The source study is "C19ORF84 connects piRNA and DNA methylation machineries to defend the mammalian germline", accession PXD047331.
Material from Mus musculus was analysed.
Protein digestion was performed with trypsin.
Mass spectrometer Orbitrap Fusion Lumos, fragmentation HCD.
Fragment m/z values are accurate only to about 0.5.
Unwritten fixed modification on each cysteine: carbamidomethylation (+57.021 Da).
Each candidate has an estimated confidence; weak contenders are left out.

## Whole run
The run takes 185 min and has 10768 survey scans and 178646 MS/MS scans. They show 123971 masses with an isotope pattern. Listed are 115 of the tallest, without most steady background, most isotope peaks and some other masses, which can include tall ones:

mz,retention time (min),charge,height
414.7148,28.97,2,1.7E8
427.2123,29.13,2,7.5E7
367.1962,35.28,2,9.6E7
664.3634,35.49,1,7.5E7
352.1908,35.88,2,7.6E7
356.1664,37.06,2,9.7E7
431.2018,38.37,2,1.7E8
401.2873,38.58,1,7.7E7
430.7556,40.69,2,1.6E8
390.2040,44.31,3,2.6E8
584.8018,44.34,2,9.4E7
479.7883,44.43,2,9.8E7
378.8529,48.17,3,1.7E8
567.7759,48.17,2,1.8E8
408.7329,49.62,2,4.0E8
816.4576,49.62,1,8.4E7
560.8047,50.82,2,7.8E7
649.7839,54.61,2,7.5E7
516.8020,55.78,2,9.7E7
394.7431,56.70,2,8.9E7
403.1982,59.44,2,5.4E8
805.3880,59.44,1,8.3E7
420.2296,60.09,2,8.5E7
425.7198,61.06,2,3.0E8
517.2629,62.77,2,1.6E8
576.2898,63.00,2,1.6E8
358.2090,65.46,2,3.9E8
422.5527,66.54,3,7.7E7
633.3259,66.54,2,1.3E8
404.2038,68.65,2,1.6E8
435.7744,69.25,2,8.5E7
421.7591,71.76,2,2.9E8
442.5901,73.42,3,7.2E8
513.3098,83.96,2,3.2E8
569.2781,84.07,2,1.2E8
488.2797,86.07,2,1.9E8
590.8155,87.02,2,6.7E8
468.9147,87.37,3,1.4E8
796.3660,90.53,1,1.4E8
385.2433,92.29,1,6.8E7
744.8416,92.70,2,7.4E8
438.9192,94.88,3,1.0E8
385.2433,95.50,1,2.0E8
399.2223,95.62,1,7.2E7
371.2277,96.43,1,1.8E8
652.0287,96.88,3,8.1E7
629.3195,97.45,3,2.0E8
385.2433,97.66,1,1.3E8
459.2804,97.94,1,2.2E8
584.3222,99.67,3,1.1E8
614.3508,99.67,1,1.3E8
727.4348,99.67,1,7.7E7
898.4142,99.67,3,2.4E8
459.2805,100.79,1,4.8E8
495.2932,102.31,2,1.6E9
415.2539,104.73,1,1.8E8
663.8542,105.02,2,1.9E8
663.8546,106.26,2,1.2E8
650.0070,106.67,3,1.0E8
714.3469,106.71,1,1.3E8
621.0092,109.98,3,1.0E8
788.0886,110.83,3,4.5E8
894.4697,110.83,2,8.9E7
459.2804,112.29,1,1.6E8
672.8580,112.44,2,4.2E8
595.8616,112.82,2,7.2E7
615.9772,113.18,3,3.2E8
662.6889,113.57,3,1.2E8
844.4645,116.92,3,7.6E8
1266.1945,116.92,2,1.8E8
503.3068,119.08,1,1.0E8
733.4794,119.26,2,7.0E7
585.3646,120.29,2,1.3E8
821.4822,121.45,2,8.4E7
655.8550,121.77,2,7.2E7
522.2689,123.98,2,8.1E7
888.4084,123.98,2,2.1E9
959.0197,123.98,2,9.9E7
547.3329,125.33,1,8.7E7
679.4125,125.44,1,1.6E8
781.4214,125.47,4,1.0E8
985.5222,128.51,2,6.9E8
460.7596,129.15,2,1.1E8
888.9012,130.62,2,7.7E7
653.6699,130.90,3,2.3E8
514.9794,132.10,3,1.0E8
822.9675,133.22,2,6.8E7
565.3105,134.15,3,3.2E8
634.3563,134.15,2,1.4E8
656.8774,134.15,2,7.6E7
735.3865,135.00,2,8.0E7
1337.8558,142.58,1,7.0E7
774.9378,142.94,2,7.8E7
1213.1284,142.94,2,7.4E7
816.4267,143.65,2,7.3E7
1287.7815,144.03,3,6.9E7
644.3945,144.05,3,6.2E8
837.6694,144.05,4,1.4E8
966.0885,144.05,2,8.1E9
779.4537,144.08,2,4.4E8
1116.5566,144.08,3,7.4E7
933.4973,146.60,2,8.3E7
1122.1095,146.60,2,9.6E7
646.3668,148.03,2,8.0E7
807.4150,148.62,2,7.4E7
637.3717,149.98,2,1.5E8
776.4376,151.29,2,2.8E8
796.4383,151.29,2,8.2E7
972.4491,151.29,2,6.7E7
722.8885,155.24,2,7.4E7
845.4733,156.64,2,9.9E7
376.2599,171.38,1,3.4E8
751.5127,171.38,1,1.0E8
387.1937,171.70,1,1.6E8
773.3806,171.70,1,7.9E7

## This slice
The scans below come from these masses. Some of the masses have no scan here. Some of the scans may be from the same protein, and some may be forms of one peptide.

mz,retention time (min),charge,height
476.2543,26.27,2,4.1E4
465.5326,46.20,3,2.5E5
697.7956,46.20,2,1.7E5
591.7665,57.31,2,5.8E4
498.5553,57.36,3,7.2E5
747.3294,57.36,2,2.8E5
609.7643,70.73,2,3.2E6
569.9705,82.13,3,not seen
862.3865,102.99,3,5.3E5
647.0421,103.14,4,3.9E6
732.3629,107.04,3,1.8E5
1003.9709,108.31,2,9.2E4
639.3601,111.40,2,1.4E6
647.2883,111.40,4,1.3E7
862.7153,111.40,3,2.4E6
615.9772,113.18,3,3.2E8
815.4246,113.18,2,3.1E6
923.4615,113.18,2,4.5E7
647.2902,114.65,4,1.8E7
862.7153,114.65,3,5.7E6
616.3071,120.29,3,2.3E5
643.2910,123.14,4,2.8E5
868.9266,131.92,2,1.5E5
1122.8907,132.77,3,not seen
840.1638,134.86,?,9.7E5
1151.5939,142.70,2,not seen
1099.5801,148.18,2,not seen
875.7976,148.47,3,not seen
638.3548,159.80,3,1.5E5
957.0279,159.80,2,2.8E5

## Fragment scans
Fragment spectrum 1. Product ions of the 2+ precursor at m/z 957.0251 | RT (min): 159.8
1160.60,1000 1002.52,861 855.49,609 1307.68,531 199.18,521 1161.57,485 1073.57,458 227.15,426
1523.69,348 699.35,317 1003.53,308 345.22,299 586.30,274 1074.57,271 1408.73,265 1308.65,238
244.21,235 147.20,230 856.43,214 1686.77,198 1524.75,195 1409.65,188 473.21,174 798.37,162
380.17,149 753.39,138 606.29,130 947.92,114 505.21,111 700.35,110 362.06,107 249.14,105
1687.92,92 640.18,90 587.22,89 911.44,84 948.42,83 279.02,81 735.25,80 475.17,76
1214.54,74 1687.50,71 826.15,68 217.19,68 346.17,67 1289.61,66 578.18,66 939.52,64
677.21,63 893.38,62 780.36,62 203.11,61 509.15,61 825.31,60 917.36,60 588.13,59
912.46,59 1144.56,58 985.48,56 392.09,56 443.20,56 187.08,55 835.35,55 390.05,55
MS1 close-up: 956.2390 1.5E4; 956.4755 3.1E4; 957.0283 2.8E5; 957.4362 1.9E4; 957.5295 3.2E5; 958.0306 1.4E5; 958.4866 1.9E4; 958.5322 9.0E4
Fragment annotation:
- 147.20: y1 +K
- 244.21: y2 +P
- 345.22: y3 +T
- 473.21: y4 +Q
- 586.30: y5 +L
- 699.35: y6 +I
- 798.37: y7 +V
- 855.49: y8 +G
- 1002.52: y9 +F
- 1073.57: y10 +A
- 1160.60: y11 +S
- 1307.68: y12 +F
- 1408.73: y13 +T
- 1523.69: y14 +D
- 1686.77: y15 +Y
- 227.15: b2 +LL
- 390.05: b3 +Y
- 505.21: b4 +D
- 606.29: b5 +T
- 753.39: b6 +F
- 911.44: b8 +SA
- 1214.54: b11 +FGV
- 780.36: y7-H2O
- 985.48: y9-NH3
- 1289.61: y12-H2O
- 735.25: b6-H2O
- 893.38: b8-H2O
- 199.18: a2
- 362.06: a3
- 578.18: a5
- 947.92: prec-H2O^2
- 587.22: y5 isotope
- 700.35: y6 isotope
- 856.43: y8 isotope
- 912.46: b8 isotope
- 1003.53: y9 isotope
- 1074.57: y10 isotope
- 1161.57: y11 isotope
- 1308.65: y12 isotope
- 1409.65: y13 isotope
- 1524.75: y14 isotope
Possible sequences: {"LLYDTFSAFGVILQTPK": "99%"}
Source protein: Splicing factor 3B subunit 4 (Sf3b4, Q8QZY9)

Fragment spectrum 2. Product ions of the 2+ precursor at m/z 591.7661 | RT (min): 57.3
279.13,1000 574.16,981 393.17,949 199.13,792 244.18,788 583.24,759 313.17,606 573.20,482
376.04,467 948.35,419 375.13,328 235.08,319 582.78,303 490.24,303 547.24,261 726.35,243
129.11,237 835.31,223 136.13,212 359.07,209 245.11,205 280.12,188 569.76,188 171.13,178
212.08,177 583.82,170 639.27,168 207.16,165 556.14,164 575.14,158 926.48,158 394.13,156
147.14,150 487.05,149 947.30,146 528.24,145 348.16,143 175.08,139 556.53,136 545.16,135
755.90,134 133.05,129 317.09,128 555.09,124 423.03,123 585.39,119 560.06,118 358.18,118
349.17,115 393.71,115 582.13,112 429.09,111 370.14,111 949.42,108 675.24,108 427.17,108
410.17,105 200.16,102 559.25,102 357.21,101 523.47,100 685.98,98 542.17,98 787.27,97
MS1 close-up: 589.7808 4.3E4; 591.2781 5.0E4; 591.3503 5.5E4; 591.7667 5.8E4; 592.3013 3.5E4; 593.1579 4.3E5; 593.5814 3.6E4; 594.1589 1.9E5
Fragment annotation:
- 175.08: y1 +R
- 375.13: y3 +IS
- 490.24: y4 +D
- 547.24: y5 +G
- 835.31: y7 +CQ
- 948.35: y8 +I
- 235.08: b2 +SM[Oxidation]
- 348.16: b3 +I
- 357.21: y3-H2O
- 358.18: y3-NH3
- 675.24: y6 or b6-H2O
- 582.78: prec-H2O^2
- 949.42: y8 isotope
Possible sequences: {"SM[Oxidation]ICQGDISR": "99%"}
Source protein: Telomerase-binding protein EST1A (Smg6, P61406)

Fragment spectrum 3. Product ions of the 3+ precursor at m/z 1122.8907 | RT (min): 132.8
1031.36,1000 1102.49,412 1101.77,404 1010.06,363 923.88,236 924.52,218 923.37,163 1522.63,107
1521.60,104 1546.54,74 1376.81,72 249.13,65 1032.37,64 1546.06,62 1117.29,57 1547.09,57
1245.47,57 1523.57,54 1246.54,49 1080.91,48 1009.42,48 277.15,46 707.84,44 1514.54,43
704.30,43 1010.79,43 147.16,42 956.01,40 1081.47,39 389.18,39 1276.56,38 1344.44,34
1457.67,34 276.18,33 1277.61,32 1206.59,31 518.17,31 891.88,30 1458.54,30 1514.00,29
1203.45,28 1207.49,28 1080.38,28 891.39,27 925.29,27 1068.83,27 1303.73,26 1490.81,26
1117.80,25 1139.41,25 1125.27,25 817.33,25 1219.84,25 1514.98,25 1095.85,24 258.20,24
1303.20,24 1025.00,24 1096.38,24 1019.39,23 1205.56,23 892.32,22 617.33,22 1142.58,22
Fragment annotation:
- 147.16: y1 +K
- 276.18: y2 +E
- 389.18: y3 +I
- 518.17: y4 +E
- 617.33: y5 +V
- 704.30: y6 +S
- 817.33: y7 +L
- 1205.56: y10 +M[Oxidation]QL
- 923.88: y16^2
- 1080.91: y19^2 +SLD
- 277.15: b2 +YL
- 1206.59: b10
- 1521.60: b13 +SLD
- 1031.36: b27^3
- 249.13: a2
- 1207.49: b10 isotope
- 1522.63: b13 isotope
Possible sequences: {"YLPELM[Oxidation]AEKDSLDPSFTHAM[Oxidation]QLLSVEIEK": "99%"}
Source protein: KH domain-containing, RNA-binding, signal transduction-associated protein 1 (Khdrbs1, Q60749)

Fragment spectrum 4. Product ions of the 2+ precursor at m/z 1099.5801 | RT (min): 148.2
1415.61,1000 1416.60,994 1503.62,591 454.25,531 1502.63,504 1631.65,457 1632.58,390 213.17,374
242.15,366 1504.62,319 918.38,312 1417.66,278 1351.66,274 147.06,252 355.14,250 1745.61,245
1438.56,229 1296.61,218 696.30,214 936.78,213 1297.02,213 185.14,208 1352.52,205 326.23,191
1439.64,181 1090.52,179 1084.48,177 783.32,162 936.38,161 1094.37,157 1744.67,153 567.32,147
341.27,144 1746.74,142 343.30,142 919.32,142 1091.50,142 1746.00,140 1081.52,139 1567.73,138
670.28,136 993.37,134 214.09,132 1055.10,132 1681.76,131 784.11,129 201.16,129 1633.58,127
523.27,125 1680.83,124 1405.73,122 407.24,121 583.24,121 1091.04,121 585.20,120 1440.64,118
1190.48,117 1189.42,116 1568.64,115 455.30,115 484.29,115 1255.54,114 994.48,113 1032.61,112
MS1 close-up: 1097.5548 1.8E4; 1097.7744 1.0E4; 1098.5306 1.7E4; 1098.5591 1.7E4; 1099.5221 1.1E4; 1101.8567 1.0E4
Fragment annotation:
- 147.06: y1 +K
- 407.24: y3 +FL
- 918.38: y7
- 1189.42: y10 +SAL
- 1415.61: y12 +PE
- 1502.63: y13 +S
- 1631.65: y14 +E
- 1744.67: y15 +L
- 993.37: y17^2 +LQ
- 213.17: b2 +VI
- 326.23: b3 +L
- 454.25: b4 +Q
- 567.32: b5 +L
- 696.30: b6 +E
- 783.32: b7 +S
- 242.15: y2-H2O
- 1084.48: y9-H2O
- 185.14: a2
- 1090.52: prec-H2O^2
- 455.30: b4 isotope
- 919.32: y7 isotope
- 1416.60: y12 isotope
- 1503.62: y13 isotope
- 1632.58: y14 isotope
Possible sequences: {"VILQLESPESALSM[Oxidation]YNFLK": "99%"}
Source protein: Zinc finger protein 638 (Znf638, Q61464)

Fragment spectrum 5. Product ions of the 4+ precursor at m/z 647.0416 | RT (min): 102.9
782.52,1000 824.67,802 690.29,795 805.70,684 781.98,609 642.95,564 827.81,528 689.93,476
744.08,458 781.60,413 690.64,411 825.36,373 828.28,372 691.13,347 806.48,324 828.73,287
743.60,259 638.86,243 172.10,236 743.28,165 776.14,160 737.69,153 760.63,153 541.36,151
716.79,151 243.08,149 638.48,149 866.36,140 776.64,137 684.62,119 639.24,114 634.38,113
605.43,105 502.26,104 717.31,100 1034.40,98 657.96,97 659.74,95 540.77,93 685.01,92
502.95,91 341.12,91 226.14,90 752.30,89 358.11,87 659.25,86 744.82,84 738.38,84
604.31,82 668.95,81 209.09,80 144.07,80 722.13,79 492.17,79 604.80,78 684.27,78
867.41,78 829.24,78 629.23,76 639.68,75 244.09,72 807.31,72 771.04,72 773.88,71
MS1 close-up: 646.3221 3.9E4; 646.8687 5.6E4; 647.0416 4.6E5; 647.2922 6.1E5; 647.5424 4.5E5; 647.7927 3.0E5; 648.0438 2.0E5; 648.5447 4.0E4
Fragment annotation:
- 492.17: y4
- 605.43: y5 +L
- 752.30: y6 +F
- 866.36: y7 +N
- 502.26: y8^2 +H
- 659.74: y11^2 +NLS
- 716.79: y12^2 +D
- 773.88: y13^2 +L
- 657.96: y16^3 +CHQ
- 1034.40: y17^2 +P
- 690.29: y17^3
- 743.60: y18^3 +C
- 781.98: y19^3 +D
- 805.70: y20^3 +A
- 824.67: y21^3 +G
- 172.10: b2 +NG
- 243.08: b3 +A
- 358.11: b4 +D
- 226.14: b3-NH3
- 341.12: b4-NH3
- 144.07: a2
- 867.41: y7 isotope
Possible sequences: {"NGADCPCHQLDNLSHNFLIM[Oxidation]GR": "99%"}
Source protein: Secreted frizzled-related protein 1 (Sfrp1, Q8C4U3)

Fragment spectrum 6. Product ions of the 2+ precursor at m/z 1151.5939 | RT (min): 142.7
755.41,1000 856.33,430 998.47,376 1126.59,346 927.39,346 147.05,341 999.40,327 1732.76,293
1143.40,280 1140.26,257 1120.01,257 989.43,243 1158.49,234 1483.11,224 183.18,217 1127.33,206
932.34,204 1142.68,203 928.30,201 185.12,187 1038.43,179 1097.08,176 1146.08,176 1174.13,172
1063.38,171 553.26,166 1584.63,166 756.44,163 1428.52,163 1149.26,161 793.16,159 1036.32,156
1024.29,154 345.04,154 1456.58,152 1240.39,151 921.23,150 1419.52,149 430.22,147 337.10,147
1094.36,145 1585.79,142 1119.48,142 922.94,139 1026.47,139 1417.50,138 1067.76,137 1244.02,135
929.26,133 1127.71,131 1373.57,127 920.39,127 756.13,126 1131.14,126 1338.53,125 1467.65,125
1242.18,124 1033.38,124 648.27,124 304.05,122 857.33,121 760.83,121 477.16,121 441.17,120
Fragment annotation:
- 304.05: y2 +ER
- 755.41: y6
- 856.33: y7 +T
- 927.39: y8 +A
- 998.47: y9 +A
- 1126.59: y10 +Q
- 1584.63: y14
- 793.16: y14^2
- 922.94: y16^2 +LM[Oxidation]
- 1063.38: b9
- 553.26: b5-H2O
- 1158.49: b10-H2O
- 1428.52: b13-H2O
- 430.22: a4
- 1142.68: prec-H2O^2
- 857.33: y7 isotope
- 928.30: y8 isotope
- 1585.79: y14 isotope
Possible sequences: {"GLTWLM[Oxidation]EDTLQAATPLQIER": "90%"}
Source protein: 1-phosphatidylinositol 4,5-bisphosphate phosphodiesterase gamma-1 (Plcg1, Q62077)

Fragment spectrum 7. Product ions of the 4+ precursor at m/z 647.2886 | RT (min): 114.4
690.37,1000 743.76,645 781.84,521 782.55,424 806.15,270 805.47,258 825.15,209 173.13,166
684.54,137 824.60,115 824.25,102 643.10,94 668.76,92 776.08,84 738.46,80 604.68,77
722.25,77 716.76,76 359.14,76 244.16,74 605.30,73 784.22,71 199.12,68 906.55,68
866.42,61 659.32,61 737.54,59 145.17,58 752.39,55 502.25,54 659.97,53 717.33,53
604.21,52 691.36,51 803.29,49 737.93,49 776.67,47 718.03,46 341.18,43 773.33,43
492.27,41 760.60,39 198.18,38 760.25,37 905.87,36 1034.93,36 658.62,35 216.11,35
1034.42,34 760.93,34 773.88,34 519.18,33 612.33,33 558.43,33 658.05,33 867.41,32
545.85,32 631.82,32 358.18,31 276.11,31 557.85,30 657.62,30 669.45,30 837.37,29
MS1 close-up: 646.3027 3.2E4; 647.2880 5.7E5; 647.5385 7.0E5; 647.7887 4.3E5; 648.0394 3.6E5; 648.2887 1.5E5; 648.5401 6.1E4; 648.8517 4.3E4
Relative to scan 5, this peptide measures about 0.99 Da heavier. The peaks in common include that scan's y6, y7, y11^2, y17^3, y18^3, y19^3, y20^3 and y21^3.
Fragment annotation:
- 492.27: y4
- 605.30: y5 +L
- 752.39: y6 +F
- 866.42: y7 +N
- 659.32: y11^2
- 837.37: y14^2 +QLD
- 690.37: y17^3 +PCH
- 743.76: y18^3 +C
- 781.84: y19^3 +D
- 805.47: y20^3 +A
- 824.60: y21^3 +G
- 173.13: b2 +N[Deamidated]G
- 244.16: b3 +A
- 359.14: b4 +D
- 519.18: b5 +C
- 776.08: b7 +PC
- 341.18: b4-H2O
- 216.11: a3
- 643.10: prec-H2O^4
- 867.41: y7 isotope
Possible sequences: {"N[Deamidated]GADCPCHQLDNLSHNFLIM[Oxidation]GR": "98%"}
Source protein: Secreted frizzled-related protein 1 (Sfrp1, Q8C4U3)

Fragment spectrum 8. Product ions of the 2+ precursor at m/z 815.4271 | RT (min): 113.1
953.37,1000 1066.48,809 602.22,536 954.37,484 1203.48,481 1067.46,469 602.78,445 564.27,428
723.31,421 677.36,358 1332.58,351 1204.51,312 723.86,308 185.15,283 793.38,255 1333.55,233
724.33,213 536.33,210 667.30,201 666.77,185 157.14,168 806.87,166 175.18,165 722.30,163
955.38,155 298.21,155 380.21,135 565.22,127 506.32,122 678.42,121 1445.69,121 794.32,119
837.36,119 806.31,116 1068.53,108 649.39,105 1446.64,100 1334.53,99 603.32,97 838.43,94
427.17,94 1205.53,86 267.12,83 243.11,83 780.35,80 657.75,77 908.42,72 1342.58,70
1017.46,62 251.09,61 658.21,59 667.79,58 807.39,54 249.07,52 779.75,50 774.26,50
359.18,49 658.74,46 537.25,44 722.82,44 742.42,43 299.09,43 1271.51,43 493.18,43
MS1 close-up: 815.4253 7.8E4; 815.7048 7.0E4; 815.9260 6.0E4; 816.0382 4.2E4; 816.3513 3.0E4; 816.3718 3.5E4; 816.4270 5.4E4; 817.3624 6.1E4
Fragment annotation:
- 175.18: y1 +R
- 359.18: y3 +AL
- 506.32: y4 +F
- 722.30: y6 +SE
- 793.38: y7 +A
- 953.37: y8 +C
- 1066.48: y9 +L
- 1203.48: y10 +H
- 602.22: y10^2
- 1332.58: y11 +E
- 667.30: y11^2
- 1445.69: y12 +I
- 723.31: y12^2
- 780.35: y13^2 +I
- 185.15: b2 +AI
- 298.21: b3 +I
- 427.17: b4 +E
- 564.27: b5 +H
- 677.36: b6 +L
- 837.36: b7 +C
- 908.42: b8 +A
- 1271.51: b11 +SEF
- 1342.58: b12 +A
- 657.75: y11-H2O^2
- 536.33: a5
- 649.39: a6
- 157.14: a2 or y1-H2O
- 806.31: prec-H2O^2
- 565.22: b5 isotope
- 678.42: b6 isotope
- 794.32: y7 isotope
- 954.37: y8 isotope
- 1067.46: y9 isotope
- 1204.51: y10 isotope
- 1333.55: y11 isotope
- 1446.64: y12 isotope
Possible sequences: {"AIIEHLCASEFALR": "99%"}
Source protein: Secreted frizzled-related protein 1 (Sfrp1, Q8C4U3)

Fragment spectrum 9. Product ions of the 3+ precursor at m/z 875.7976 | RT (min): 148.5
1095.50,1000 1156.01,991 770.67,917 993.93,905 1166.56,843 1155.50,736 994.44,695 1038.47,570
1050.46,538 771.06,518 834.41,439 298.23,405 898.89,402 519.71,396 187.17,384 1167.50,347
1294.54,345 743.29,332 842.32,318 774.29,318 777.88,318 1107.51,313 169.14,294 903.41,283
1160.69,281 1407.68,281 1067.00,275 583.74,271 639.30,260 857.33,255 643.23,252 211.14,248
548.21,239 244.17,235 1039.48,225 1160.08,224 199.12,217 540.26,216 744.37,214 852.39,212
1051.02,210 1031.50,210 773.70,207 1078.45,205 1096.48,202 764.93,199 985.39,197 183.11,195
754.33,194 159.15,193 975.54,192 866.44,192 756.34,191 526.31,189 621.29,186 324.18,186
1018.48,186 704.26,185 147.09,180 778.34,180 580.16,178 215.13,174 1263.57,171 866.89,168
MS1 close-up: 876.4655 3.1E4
Fragment annotation:
- 147.09: y1 +K
- 244.17: y2 +P
- 743.29: y6
- 842.32: y7 +V
- 1038.47: y9 +PV
- 519.71: y9^2
- 1095.50: y10 +G
- 548.21: y10^2
- 1166.56: y11 +A
- 583.74: y11^2
- 1294.54: y12 +Q
- 1407.68: y13 +L
- 704.26: y13^2
- 777.88: y14^2 +F
- 834.41: y15^2 +L
- 898.89: y16^2 +E
- 993.93: y17^2 +W[Trp->Kynurenin]
- 1050.46: y18^2 +L
- 1107.51: y19^2 +L
- 1156.01: y20^2 +P
- 770.67: y20^3
- 1263.57: y22^2 +SE
- 187.17: b2 +VS
- 526.31: b5 +EPL
- 639.30: b6 +L
- 1078.45: y10-NH3
- 169.14: b2-H2O
- 621.29: b6-H2O
- 159.15: a2
- 1039.48: y9 isotope
- 1096.48: y10 isotope
- 1167.50: y11 isotope
Possible sequences: {"VSEPLLW[Trp->Kynurenin]ELFLQAGPVVNTHM[Oxidation]PK": "90%"}
Source protein: Splicing factor 3B subunit 4 (Sf3b4, Q8QZY9)

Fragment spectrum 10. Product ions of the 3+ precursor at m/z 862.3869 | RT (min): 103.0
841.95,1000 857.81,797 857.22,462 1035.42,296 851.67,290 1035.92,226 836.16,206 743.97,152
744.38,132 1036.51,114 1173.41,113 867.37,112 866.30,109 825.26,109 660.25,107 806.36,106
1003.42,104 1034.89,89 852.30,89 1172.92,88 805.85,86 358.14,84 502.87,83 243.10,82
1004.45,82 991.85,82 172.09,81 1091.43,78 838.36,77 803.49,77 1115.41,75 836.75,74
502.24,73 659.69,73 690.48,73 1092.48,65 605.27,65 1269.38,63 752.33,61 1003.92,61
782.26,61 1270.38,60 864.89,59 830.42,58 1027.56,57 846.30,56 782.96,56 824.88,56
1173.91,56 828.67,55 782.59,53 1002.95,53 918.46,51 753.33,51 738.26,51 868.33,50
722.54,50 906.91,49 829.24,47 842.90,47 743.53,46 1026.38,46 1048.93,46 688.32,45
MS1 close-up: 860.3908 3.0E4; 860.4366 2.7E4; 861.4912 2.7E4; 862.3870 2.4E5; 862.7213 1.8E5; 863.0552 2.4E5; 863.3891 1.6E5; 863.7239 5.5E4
Same neutral mass as scan 5, in a different charge state and at about the same time. Shared peaks include that scan's b2, b3, b4, y5, y6, y7, y8^2 and y17^2.
Fragment annotation:
- 605.27: y5
- 752.33: y6 +F
- 866.30: y7 +N
- 1003.42: y8 +H
- 502.24: y8^2
- 1034.89: y17^2
- 172.09: b2 +NG
- 243.10: b3 +A
- 358.14: b4 +D
- 851.67: b15-H2O^2 or b15-NH3^2
Possible sequences: {"NGADCPCHQLDNLSHNFLIM[Oxidation]GR": "90%"}
Source protein: Secreted frizzled-related protein 1 (Sfrp1, Q8C4U3)

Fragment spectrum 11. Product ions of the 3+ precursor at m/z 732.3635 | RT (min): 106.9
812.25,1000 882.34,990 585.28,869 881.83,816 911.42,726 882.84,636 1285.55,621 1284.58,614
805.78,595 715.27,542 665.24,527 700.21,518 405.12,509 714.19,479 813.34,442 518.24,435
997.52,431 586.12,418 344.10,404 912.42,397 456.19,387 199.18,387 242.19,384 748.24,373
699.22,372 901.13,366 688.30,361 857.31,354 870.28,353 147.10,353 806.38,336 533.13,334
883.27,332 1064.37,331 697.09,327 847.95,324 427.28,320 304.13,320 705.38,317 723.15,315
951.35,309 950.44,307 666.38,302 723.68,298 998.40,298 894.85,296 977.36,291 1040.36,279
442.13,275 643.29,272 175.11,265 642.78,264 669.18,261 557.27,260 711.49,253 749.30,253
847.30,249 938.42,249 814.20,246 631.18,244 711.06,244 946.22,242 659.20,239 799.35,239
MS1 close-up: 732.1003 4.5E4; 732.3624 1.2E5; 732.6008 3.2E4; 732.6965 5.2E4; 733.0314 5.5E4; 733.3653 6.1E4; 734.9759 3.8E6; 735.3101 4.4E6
Fragment annotation:
- 175.11: y1 +R
- 304.13: y2 +E
- 405.12: y3 +T
- 518.24: y4 +L
- 665.24: y5 +M[Oxidation]
- 812.25: y6 +M[Oxidation]
- 1040.36: y8 +EV
- 805.78: y13^2
- 977.36: y16^2 +PVF
- 242.19: b2 +KL
- 1284.58: b11
- 946.22: b16^2
- 557.27: a5
- 456.19: b8^2 or y7^2
- 585.28: b5 or y9^2
- 642.78: b11^2 or y10^2
- 911.42: b8 or y7
- 666.38: y5 isotope
- 813.34: y6 isotope
- 1285.55: b11 isotope
Possible sequences: {"KLPVFPTQDEEVM[Oxidation]M[Oxidation]LTER": "99%"}
Source protein: Probable ATP-dependent RNA helicase DDX47 (Ddx47, Q9CWX9)

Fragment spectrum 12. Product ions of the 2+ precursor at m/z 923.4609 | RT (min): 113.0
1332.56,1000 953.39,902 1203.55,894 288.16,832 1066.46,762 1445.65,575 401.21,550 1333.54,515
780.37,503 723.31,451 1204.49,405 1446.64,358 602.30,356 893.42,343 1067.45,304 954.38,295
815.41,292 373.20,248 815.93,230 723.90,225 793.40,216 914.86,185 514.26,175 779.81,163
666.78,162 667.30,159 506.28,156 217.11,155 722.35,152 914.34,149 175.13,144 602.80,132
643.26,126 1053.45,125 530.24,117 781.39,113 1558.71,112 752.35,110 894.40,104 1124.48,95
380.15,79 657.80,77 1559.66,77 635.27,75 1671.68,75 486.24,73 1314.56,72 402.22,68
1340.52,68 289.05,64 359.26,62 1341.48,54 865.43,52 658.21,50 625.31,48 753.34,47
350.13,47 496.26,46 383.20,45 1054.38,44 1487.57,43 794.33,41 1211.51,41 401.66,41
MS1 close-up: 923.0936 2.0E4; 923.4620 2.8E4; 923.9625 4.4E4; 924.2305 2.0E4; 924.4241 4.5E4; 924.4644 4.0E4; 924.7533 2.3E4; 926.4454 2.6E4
Compared with scan 8, this peptide measures about 216.07 Da heavier. The two peak together, so the shorter may have broken off the longer in the ion source. The peaks in common include that scan's y7, y8, y9, y10, y10^2, y11, y12 and y12^2. Shifted by that mass: scan 8's b2 to 401.21 (b4 here), b3 to 514.26 (b5 here), b4 to 643.26 (b6 here), b5 to 780.37 (b7 here), b6 to 893.42 (b8 here).
Fragment annotation:
- 175.13: y1 +R
- 288.16: y2 +L
- 359.26: y3 +A
- 506.28: y4 +F
- 635.27: y5 +E
- 722.35: y6 +S
- 793.40: y7 +A
- 953.39: y8 +C
- 1066.46: y9 +L
- 1203.55: y10 +H
- 602.30: y10^2
- 1332.56: y11 +E
- 666.78: y11^2
- 1445.65: y12 +I
- 723.31: y12^2
- 815.41: y14^2 +AI
- 217.11: b2 +SE
- 401.21: b4 +AI
- 514.26: b5 +I
- 643.26: b6 +E
- 780.37: b7 +H
- 893.42: b8 +L
- 1053.45: b9 +C
- 1124.48: b10 +A
- 1211.51: b11 +S
- 1340.52: b12 +E
- 1487.57: b13 +F
- 1671.68: b15 +AL
- 1314.56: y11-H2O
- 657.80: y11-H2O^2
- 383.20: b4-H2O
- 496.26: b5-H2O
- 625.31: b6-H2O
- 373.20: a4
- 486.24: a5
- 752.35: a7
- 865.43: a8
- 779.81: y13^2 or b14^2
- 1558.71: b14 or y13
- 914.34: prec-H2O^2
- 781.39: b7 isotope
- 794.33: y7 isotope
- 894.40: b8 isotope
- 954.38: y8 isotope
- 1054.38: b9 isotope
- 1067.45: y9 isotope
- 1204.49: y10 isotope
- 1333.54: y11 isotope
- 1341.48: b12 isotope
- 1446.64: y12 isotope
Possible sequences: {"SEAIIEHLCASEFALR": "99%"}
Source protein: Secreted frizzled-related protein 1 (Sfrp1, Q8C4U3)

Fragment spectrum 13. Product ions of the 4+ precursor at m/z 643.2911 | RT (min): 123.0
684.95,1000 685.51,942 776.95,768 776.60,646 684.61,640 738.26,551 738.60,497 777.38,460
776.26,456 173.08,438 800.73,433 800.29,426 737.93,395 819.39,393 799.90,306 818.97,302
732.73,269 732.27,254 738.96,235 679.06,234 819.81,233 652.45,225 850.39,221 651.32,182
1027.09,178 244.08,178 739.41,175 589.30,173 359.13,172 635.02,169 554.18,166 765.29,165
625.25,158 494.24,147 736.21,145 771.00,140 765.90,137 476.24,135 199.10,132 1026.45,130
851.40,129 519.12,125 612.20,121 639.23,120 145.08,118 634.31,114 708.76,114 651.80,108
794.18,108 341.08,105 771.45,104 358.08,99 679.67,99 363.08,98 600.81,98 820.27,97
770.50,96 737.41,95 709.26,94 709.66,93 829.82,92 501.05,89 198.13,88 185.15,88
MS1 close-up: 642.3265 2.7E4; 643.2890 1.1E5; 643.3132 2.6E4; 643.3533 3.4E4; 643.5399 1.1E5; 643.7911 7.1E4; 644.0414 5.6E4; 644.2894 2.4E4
Against scan 7, this peptide measures about 15.99 Da lighter. Recurring here: that scan's b2, b3, b4, b5 and b7. Shifted by that mass, divided by the ion's charge: that scan's y4 to 476.24, y5 to 589.30, y7 to 850.39, y11^2 to 651.32, y14^2 to 829.82.
Fragment annotation:
- 363.08: y3 +MGR
- 476.24: y4 +I
- 589.30: y5 +L
- 850.39: y7 +NF
- 651.32: y11^2
- 708.76: y12^2 +D
- 765.29: y13^2 +L
- 829.82: y14^2 +Q
- 1026.45: y17^2 +PCH
- 684.95: y17^3
- 738.26: y18^3 +C
- 776.60: y19^3 +D
- 800.29: y20^3 +A
- 819.39: y21^3 +G
- 173.08: b2 +N[Deamidated]G
- 244.08: b3 +A
- 359.13: b4 +D
- 519.12: b5 +C
- 776.26: b7 +PC
- 341.08: b4-H2O
- 145.08: a2
- 851.40: y7 isotope
Possible sequences: {"N[Deamidated]GADCPCHQLDNLSHNFLIMGR": "98%"}
Source protein: Secreted frizzled-related protein 1 (Sfrp1, Q8C4U3)

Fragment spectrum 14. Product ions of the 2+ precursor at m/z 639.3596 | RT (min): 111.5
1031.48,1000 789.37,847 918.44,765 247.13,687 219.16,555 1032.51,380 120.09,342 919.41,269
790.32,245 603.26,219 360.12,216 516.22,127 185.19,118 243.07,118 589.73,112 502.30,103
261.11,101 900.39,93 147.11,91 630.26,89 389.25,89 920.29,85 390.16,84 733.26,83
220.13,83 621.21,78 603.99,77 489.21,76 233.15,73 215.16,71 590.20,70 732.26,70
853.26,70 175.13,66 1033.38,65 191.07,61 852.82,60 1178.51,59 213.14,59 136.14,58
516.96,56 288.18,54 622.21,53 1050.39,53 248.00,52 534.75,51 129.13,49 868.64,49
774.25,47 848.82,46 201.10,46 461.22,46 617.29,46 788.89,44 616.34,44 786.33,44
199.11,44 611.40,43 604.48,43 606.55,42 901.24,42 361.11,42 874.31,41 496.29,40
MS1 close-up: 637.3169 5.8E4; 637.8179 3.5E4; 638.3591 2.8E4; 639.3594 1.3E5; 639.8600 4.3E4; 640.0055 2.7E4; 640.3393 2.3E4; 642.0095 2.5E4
Fragment annotation:
- 175.13: y1 +R
- 288.18: y2 +L
- 389.25: y3 +T
- 502.30: y4 +I
- 603.26: y5 +T
- 789.37: y7 +GE
- 918.44: y8 +E
- 1031.48: y9 +L
- 516.22: y9^2
- 1178.51: y10 +F
- 589.73: y10^2
- 247.13: b2 +VF
- 360.12: b3 +L
- 489.21: b4 +E
- 900.39: y8-H2O
- 219.16: a2
- 461.22: a4
- 630.26: prec-H2O^2
- 120.09: imm(F)
- 361.11: b3 isotope
- 790.32: y7 isotope
- 901.24: y8-H2O isotope
- 919.41: y8 isotope
- 1032.51: y9 isotope
Possible sequences: {"VFLEGETITLR": "99%"}
Source protein: Low affinity immunoglobulin gamma Fc region receptor III (Fcgr3, P08508) (or a close relative)

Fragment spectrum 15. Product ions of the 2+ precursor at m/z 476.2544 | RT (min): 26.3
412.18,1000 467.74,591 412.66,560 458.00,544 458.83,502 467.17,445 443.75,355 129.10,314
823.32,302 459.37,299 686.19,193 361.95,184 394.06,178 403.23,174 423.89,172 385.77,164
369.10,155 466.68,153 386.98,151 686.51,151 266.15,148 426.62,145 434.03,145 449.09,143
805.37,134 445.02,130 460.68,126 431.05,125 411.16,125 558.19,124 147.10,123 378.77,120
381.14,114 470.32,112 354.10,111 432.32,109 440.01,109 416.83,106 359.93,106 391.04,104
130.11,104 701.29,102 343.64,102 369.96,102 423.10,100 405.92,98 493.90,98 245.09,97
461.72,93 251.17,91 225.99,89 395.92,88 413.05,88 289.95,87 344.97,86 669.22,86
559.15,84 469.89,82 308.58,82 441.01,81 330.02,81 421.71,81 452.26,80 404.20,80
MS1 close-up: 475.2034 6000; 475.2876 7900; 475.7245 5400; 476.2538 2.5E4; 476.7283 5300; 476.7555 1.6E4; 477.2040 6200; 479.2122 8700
Fragment annotation:
- 147.10: y1 +K
- 558.19: y5
- 686.19: y6 +Q
- 823.32: y7 +H
- 412.18: y7^2
- 266.15: b2 +KH
- 394.06: b3 +Q
- 805.37: b7
- 129.10: y1-H2O
- 245.09: y2-NH3
- 467.17: prec-H2O^2
Possible sequences: {"KHQAPQDK": "85%"}
Source protein: Low affinity immunoglobulin gamma Fc region receptor III (Fcgr3, P08508)

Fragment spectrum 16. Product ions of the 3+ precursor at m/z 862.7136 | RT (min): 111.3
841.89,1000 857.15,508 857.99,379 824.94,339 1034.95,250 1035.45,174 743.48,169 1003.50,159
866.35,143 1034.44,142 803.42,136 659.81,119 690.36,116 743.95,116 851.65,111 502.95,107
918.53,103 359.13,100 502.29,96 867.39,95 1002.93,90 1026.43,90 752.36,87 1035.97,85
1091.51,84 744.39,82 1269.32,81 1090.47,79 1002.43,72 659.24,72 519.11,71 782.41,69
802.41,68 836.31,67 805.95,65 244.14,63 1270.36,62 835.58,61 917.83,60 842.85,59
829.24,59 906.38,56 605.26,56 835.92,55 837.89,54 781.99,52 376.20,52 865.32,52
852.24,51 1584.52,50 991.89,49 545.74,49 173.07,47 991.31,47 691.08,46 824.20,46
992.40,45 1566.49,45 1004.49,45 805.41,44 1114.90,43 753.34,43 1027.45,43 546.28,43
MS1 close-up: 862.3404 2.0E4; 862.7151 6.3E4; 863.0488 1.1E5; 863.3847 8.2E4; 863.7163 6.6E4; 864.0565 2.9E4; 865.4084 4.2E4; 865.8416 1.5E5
Same neutral mass as scan 7, in a different charge state, but 3 min earlier. Recurring here: that scan's b4, b5, y5, y6, y7, y11^2, y17^3 and y18^3.
Fragment annotation:
- 605.26: y5
- 752.36: y6 +F
- 866.35: y7 +N
- 1003.50: y8 +H
- 1090.47: y9 +S
- 545.74: y9^2
- 659.81: y11^2 +NL
- 1034.95: y17^2
- 690.36: y17^3
- 743.48: y18^3 +C
- 173.07: b2 +N[Deamidated]G
- 244.14: b3 +A
- 359.13: b4 +D
- 519.11: b5 +C
- 1269.32: b11
- 917.83: b16^2
- 991.31: b17^2 +F
- 502.29: y8^2 or b5-NH3
- 753.34: y6 isotope
- 867.39: y7 isotope
- 1004.49: y8 isotope
- 1270.36: b11 isotope
Possible sequences: {"N[Deamidated]GADCPCHQLDNLSHNFLIM[Oxidation]GR": "95%"}
Source protein: Secreted frizzled-related protein 1 (Sfrp1, Q8C4U3)

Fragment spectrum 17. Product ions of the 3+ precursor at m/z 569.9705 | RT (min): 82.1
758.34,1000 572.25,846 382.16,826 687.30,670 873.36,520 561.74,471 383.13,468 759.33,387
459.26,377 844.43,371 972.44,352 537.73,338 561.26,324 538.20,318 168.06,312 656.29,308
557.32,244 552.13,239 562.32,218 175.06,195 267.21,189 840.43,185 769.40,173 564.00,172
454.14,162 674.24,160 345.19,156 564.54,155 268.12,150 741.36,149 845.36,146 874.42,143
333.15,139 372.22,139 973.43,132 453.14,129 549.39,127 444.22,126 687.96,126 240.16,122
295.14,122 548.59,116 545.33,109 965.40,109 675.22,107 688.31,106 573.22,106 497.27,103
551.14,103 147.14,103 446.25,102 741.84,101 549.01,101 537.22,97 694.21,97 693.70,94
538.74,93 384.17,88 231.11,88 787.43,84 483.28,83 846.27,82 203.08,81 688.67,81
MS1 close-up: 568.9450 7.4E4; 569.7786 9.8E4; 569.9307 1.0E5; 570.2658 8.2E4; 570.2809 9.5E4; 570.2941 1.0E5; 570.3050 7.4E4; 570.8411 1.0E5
Fragment annotation: none made
Possible sequences: no confident match

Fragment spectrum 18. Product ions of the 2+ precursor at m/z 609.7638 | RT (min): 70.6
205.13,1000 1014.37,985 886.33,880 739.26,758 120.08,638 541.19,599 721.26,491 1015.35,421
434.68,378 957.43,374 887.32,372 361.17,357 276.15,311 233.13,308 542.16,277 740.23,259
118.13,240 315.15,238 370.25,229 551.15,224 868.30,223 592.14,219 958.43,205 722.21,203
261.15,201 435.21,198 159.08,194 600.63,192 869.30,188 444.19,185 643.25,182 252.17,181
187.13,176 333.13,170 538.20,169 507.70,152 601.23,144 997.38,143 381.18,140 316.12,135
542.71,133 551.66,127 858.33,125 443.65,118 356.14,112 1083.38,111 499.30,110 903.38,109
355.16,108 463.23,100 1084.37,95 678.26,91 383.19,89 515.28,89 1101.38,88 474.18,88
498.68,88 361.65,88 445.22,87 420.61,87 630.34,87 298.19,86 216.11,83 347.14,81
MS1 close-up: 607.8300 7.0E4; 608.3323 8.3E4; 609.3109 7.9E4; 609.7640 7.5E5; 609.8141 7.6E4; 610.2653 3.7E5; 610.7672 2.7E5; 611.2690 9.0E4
Fragment annotation:
- 118.13: y1 +V
- 205.13: y2 +S
- 333.13: y3 +Q
- 678.26: y6 +PTF
- 252.17: b2 +NH
- 381.18: b3 +E
- 541.19: b4 +C
- 739.26: b6 +PT
- 370.25: b6^2
- 886.33: b7 +F
- 1014.37: b8 +Q
- 1101.38: b9 +S
- 187.13: y2-H2O
- 315.15: y3-H2O
- 463.23: y4-NH3
- 721.26: b6-H2O
- 868.30: b7-H2O
- 997.38: b8-NH3
- 1083.38: b9-H2O
- 858.33: a7
- 600.63: prec-H2O^2
- 120.08: imm(F)
- 542.16: b4 isotope
- 740.23: b6 isotope
- 887.32: b7 isotope
- 1015.35: b8 isotope
Possible sequences: {"NHECPTFQSV": "99%"}
Source protein: Secreted frizzled-related protein 1 (Sfrp1, Q8C4U3)

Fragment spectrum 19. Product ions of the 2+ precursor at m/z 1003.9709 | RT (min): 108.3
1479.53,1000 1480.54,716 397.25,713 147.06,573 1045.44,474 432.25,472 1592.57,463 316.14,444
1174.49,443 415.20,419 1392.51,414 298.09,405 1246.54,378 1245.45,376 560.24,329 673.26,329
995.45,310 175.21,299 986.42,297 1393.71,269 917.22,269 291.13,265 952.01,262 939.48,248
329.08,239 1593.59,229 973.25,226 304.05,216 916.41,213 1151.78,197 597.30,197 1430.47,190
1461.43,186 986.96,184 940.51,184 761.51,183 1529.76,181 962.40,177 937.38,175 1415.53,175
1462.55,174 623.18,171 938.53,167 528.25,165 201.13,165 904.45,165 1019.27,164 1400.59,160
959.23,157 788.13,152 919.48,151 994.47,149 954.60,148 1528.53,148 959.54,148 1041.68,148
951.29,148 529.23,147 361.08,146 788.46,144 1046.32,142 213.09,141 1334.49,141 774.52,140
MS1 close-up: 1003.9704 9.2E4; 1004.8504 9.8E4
Fragment annotation:
- 175.21: y1 +R
- 304.05: y2 +E
- 432.25: y3 +Q
- 560.24: y4 +Q
- 673.26: y5 +L
- 788.46: y6 +D
- 916.41: y7 +Q
- 1045.44: y8 +E
- 1174.49: y9 +E
- 1245.45: y10 +A
- 623.18: y10^2
- 1392.51: y11 +M[Oxidation]
- 1479.53: y12 +S
- 1592.57: y13 +L
- 316.14: b3 +DVT
- 415.20: b4 +V
- 528.25: b5 +L
- 962.40: b9
- 1334.49: b12 +EQD
- 298.09: b3-H2O
- 397.25: b4-H2O
- 597.30: b6-H2O
- 1430.47: b13-NH3
- 1046.32: y8 isotope
- 1480.54: y12 isotope
- 1593.59: y13 isotope
Possible sequences: {"DVTVLSM[Oxidation]AEEQDLQQER": "99%"}
Source protein: Zinc finger protein 638 (Znf638, Q61464)

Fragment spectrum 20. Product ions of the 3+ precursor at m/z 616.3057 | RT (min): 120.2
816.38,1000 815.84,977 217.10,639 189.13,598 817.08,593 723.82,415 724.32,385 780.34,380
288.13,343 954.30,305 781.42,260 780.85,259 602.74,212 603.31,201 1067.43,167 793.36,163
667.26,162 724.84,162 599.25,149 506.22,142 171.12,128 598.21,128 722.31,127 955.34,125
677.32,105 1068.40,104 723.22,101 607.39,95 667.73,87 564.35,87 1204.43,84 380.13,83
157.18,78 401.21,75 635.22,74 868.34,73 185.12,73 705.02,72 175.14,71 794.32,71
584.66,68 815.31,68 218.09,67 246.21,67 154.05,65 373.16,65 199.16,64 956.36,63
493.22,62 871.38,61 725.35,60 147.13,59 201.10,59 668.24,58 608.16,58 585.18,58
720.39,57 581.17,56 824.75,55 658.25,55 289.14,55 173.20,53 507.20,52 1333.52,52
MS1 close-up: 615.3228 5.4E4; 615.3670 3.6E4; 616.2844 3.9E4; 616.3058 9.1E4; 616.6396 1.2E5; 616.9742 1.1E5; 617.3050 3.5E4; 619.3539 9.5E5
Fragment annotation: none made
Possible sequences: unassigned

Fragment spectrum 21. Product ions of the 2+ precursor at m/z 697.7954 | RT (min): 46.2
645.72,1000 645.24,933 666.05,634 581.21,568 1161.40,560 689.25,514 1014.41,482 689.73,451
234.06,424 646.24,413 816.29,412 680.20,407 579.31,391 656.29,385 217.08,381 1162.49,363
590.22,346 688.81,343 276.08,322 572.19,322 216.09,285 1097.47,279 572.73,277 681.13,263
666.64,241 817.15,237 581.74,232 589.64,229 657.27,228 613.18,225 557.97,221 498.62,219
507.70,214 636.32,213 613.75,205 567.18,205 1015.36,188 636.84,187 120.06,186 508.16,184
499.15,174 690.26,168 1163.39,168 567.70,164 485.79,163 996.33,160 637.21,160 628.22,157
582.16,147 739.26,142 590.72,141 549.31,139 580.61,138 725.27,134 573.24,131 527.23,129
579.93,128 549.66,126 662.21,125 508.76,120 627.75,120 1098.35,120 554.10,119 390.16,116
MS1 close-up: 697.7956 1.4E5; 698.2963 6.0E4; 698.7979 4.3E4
Fragment annotation:
- 234.06: y2 +QS
- 579.31: y5 +PTF
- 739.26: y6 +C
- 276.08: b2 +M[Oxidation]K
- 390.16: b3 +N
- 527.23: b4 +H
- 656.29: b5 +E
- 816.29: b6 +C
- 1014.41: b8 +PT
- 507.70: b8^2
- 1161.40: b9 +F
- 581.21: b9^2
- 645.24: b10^2 +Q
- 216.09: y2-H2O
- 217.08: y2-NH3
- 996.33: b8-H2O
- 628.22: a5
- 689.25: prec-H2O^2
- 689.73: prec-NH3^2
- 817.15: b6 isotope
- 1015.36: b8 isotope
- 1162.49: b9 isotope
Possible sequences: {"M[Oxidation]KNHECPTFQS": "99%"}
Source protein: Secreted frizzled-related protein 1 (Sfrp1, Q8C4U3)

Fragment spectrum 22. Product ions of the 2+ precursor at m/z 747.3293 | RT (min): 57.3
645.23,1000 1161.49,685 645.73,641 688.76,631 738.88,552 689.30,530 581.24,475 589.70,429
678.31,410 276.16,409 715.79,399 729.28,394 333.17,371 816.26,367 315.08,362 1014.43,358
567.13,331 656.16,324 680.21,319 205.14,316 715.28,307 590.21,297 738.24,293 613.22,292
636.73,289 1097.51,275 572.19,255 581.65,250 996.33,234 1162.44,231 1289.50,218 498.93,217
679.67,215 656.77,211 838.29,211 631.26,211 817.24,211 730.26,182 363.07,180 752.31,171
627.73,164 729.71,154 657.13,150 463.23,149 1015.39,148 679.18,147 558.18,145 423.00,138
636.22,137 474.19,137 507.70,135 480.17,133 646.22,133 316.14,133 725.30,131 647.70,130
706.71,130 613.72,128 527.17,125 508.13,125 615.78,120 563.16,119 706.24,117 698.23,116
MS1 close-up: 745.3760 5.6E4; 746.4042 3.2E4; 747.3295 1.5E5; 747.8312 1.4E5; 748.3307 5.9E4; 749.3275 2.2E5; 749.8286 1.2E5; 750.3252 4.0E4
Relative to scan 21, this peptide measures about 99.07 Da heavier. Shared peaks include that scan's b2, b4, b5, b6, b8, b8^2, b9 and b10^2. Shifted by that mass: that scan's y2 to 333.17 (y3 here), y5 to 678.31 (y6 here), y6 to 838.29 (y7 here).
Fragment annotation:
- 205.14: y2 +SV
- 333.17: y3 +Q
- 480.17: y4 +F
- 581.24: y5 +T
- 678.31: y6 +P
- 838.29: y7 +C
- 276.16: b2 +M[Oxidation]K
- 527.17: b4 +NH
- 656.16: b5 +E
- 816.26: b6 +C
- 1014.43: b8 +PT
- 507.70: b8^2
- 1161.49: b9 +F
- 1289.50: b10 +Q
- 645.23: b10^2
- 688.76: b11^2 +S
- 463.23: y4-NH3
- 996.33: b8-H2O
- 738.24: prec-H2O^2
- 679.18: y6 isotope
- 817.24: b6 isotope
- 1015.39: b8 isotope
- 1162.44: b9 isotope
Possible sequences: {"M[Oxidation]KNHECPTFQSV": "99%"}
Source protein: Secreted frizzled-related protein 1 (Sfrp1, Q8C4U3)

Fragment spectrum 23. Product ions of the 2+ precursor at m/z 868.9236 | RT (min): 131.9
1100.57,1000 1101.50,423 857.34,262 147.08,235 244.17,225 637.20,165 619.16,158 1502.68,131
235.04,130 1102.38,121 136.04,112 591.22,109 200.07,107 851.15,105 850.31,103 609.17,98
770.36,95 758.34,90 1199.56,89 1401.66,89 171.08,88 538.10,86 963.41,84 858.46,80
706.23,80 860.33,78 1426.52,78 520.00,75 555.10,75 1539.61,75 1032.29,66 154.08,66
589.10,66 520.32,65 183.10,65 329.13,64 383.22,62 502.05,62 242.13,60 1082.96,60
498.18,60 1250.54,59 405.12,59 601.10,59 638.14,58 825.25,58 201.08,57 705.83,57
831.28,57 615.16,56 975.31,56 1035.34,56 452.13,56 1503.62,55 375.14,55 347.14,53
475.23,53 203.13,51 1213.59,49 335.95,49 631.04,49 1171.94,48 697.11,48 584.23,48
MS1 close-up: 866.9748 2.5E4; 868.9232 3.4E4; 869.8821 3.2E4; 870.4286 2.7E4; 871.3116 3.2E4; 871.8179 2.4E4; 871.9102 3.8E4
Fragment annotation:
- 147.08: y1 +K
- 244.17: y2 +P
- 1100.57: y10
- 1199.56: y11 +V
- 1401.66: y13 +SD
- 1502.68: y14 +T
- 235.04: b2 +SM[Oxidation]
- 335.95: b3 +T
- 538.10: b5 +SD
- 637.20: b6 +V
- 591.22: y11-H2O^2
- 405.12: b4-H2O
- 520.00: b5-H2O
- 619.16: b6-H2O
- 609.17: a6
- 706.23: a7
- 638.14: b6 isotope
- 1101.50: y10 isotope
- 1503.62: y14 isotope
Possible sequences: {"SM[Oxidation]TSDVPGDLDFLVPK": "99%"}
Source protein: Zinc finger protein 638 (Znf638, Q61464)

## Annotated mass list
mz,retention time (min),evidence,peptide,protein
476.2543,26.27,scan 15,KHQAPQDK,Fcgr3
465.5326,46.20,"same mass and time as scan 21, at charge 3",M[Oxidation]KNHECPTFQS,Sfrp1
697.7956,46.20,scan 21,M[Oxidation]KNHECPTFQS,Sfrp1
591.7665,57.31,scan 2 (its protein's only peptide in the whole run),SM[Oxidation]ICQGDISR,Smg6 (rests on one peptide)
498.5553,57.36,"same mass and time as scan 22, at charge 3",M[Oxidation]KNHECPTFQSV,Sfrp1
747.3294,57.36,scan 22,M[Oxidation]KNHECPTFQSV,Sfrp1
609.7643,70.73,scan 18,NHECPTFQSV,Sfrp1
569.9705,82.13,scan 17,not assigned,-
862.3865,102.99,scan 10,NGADCPCHQLDNLSHNFLIM[Oxidation]GR,Sfrp1
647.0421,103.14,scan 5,NGADCPCHQLDNLSHNFLIM[Oxidation]GR,Sfrp1
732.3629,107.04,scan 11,KLPVFPTQDEEVM[Oxidation]M[Oxidation]LTER,Ddx47
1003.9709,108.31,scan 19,DVTVLSM[Oxidation]AEEQDLQQER,Znf638
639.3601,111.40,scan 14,VFLEGETITLR,Fcgr3 (or a close relative)
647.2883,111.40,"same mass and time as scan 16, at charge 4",N[Deamidated]GADCPCHQLDNLSHNFLIM[Oxidation]GR,Sfrp1
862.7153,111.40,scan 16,N[Deamidated]GADCPCHQLDNLSHNFLIM[Oxidation]GR,Sfrp1
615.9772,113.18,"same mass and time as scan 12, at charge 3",SEAIIEHLCASEFALR,Sfrp1
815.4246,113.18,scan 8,AIIEHLCASEFALR,Sfrp1
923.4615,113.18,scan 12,SEAIIEHLCASEFALR,Sfrp1
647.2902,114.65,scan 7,N[Deamidated]GADCPCHQLDNLSHNFLIM[Oxidation]GR,Sfrp1
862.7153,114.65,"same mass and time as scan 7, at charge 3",N[Deamidated]GADCPCHQLDNLSHNFLIM[Oxidation]GR,Sfrp1
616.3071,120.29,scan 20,not assigned,-
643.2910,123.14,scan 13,N[Deamidated]GADCPCHQLDNLSHNFLIMGR,Sfrp1
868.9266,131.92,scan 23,SM[Oxidation]TSDVPGDLDFLVPK,Znf638
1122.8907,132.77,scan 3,YLPELM[Oxidation]AEKDSLDPSFTHAM[Oxidation]QLLSVEIEK,Khdrbs1
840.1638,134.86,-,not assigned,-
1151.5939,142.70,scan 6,GLTWLM[Oxidation]EDTLQAATPLQIER,Plcg1
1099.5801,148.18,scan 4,VILQLESPESALSM[Oxidation]YNFLK,Znf638
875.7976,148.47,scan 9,VSEPLLW[Trp->Kynurenin]ELFLQAGPVVNTHM[Oxidation]PK,Sf3b4
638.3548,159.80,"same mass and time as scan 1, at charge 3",LLYDTFSAFGVILQTPK,Sf3b4
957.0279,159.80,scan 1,LLYDTFSAFGVILQTPK,Sf3b4

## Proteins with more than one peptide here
- Scans 1 and 9: 2 peptides of Splicing factor 3B subunit 4 (Sf3b4, Q8QZY9). These scans cover residues 24-46 and 115-131 of its 424 residues.
- Scans 4, 19 and 23: 3 peptides of Zinc finger protein 638 (Znf638, Q61464). These scans cover residues 1043-1061, 1656-1672 and 1892-1907 of its 1960 residues.
- Scans 5, 7, 8, 10, 12, 13, 16, 18, 21 and 22: 6 peptides of Secreted frizzled-related protein 1 (Sfrp1, Q8C4U3). These scans cover residues 195-210, 252-273 and 301-312 of its 314 residues.
- Scans 14 and 15: 2 peptides of Low affinity immunoglobulin gamma Fc region receptor III (Fcgr3, P08508). These scans cover residues 126-136 and 254-261 of its 261 residues. 1 of the peptides could also come from a close relative.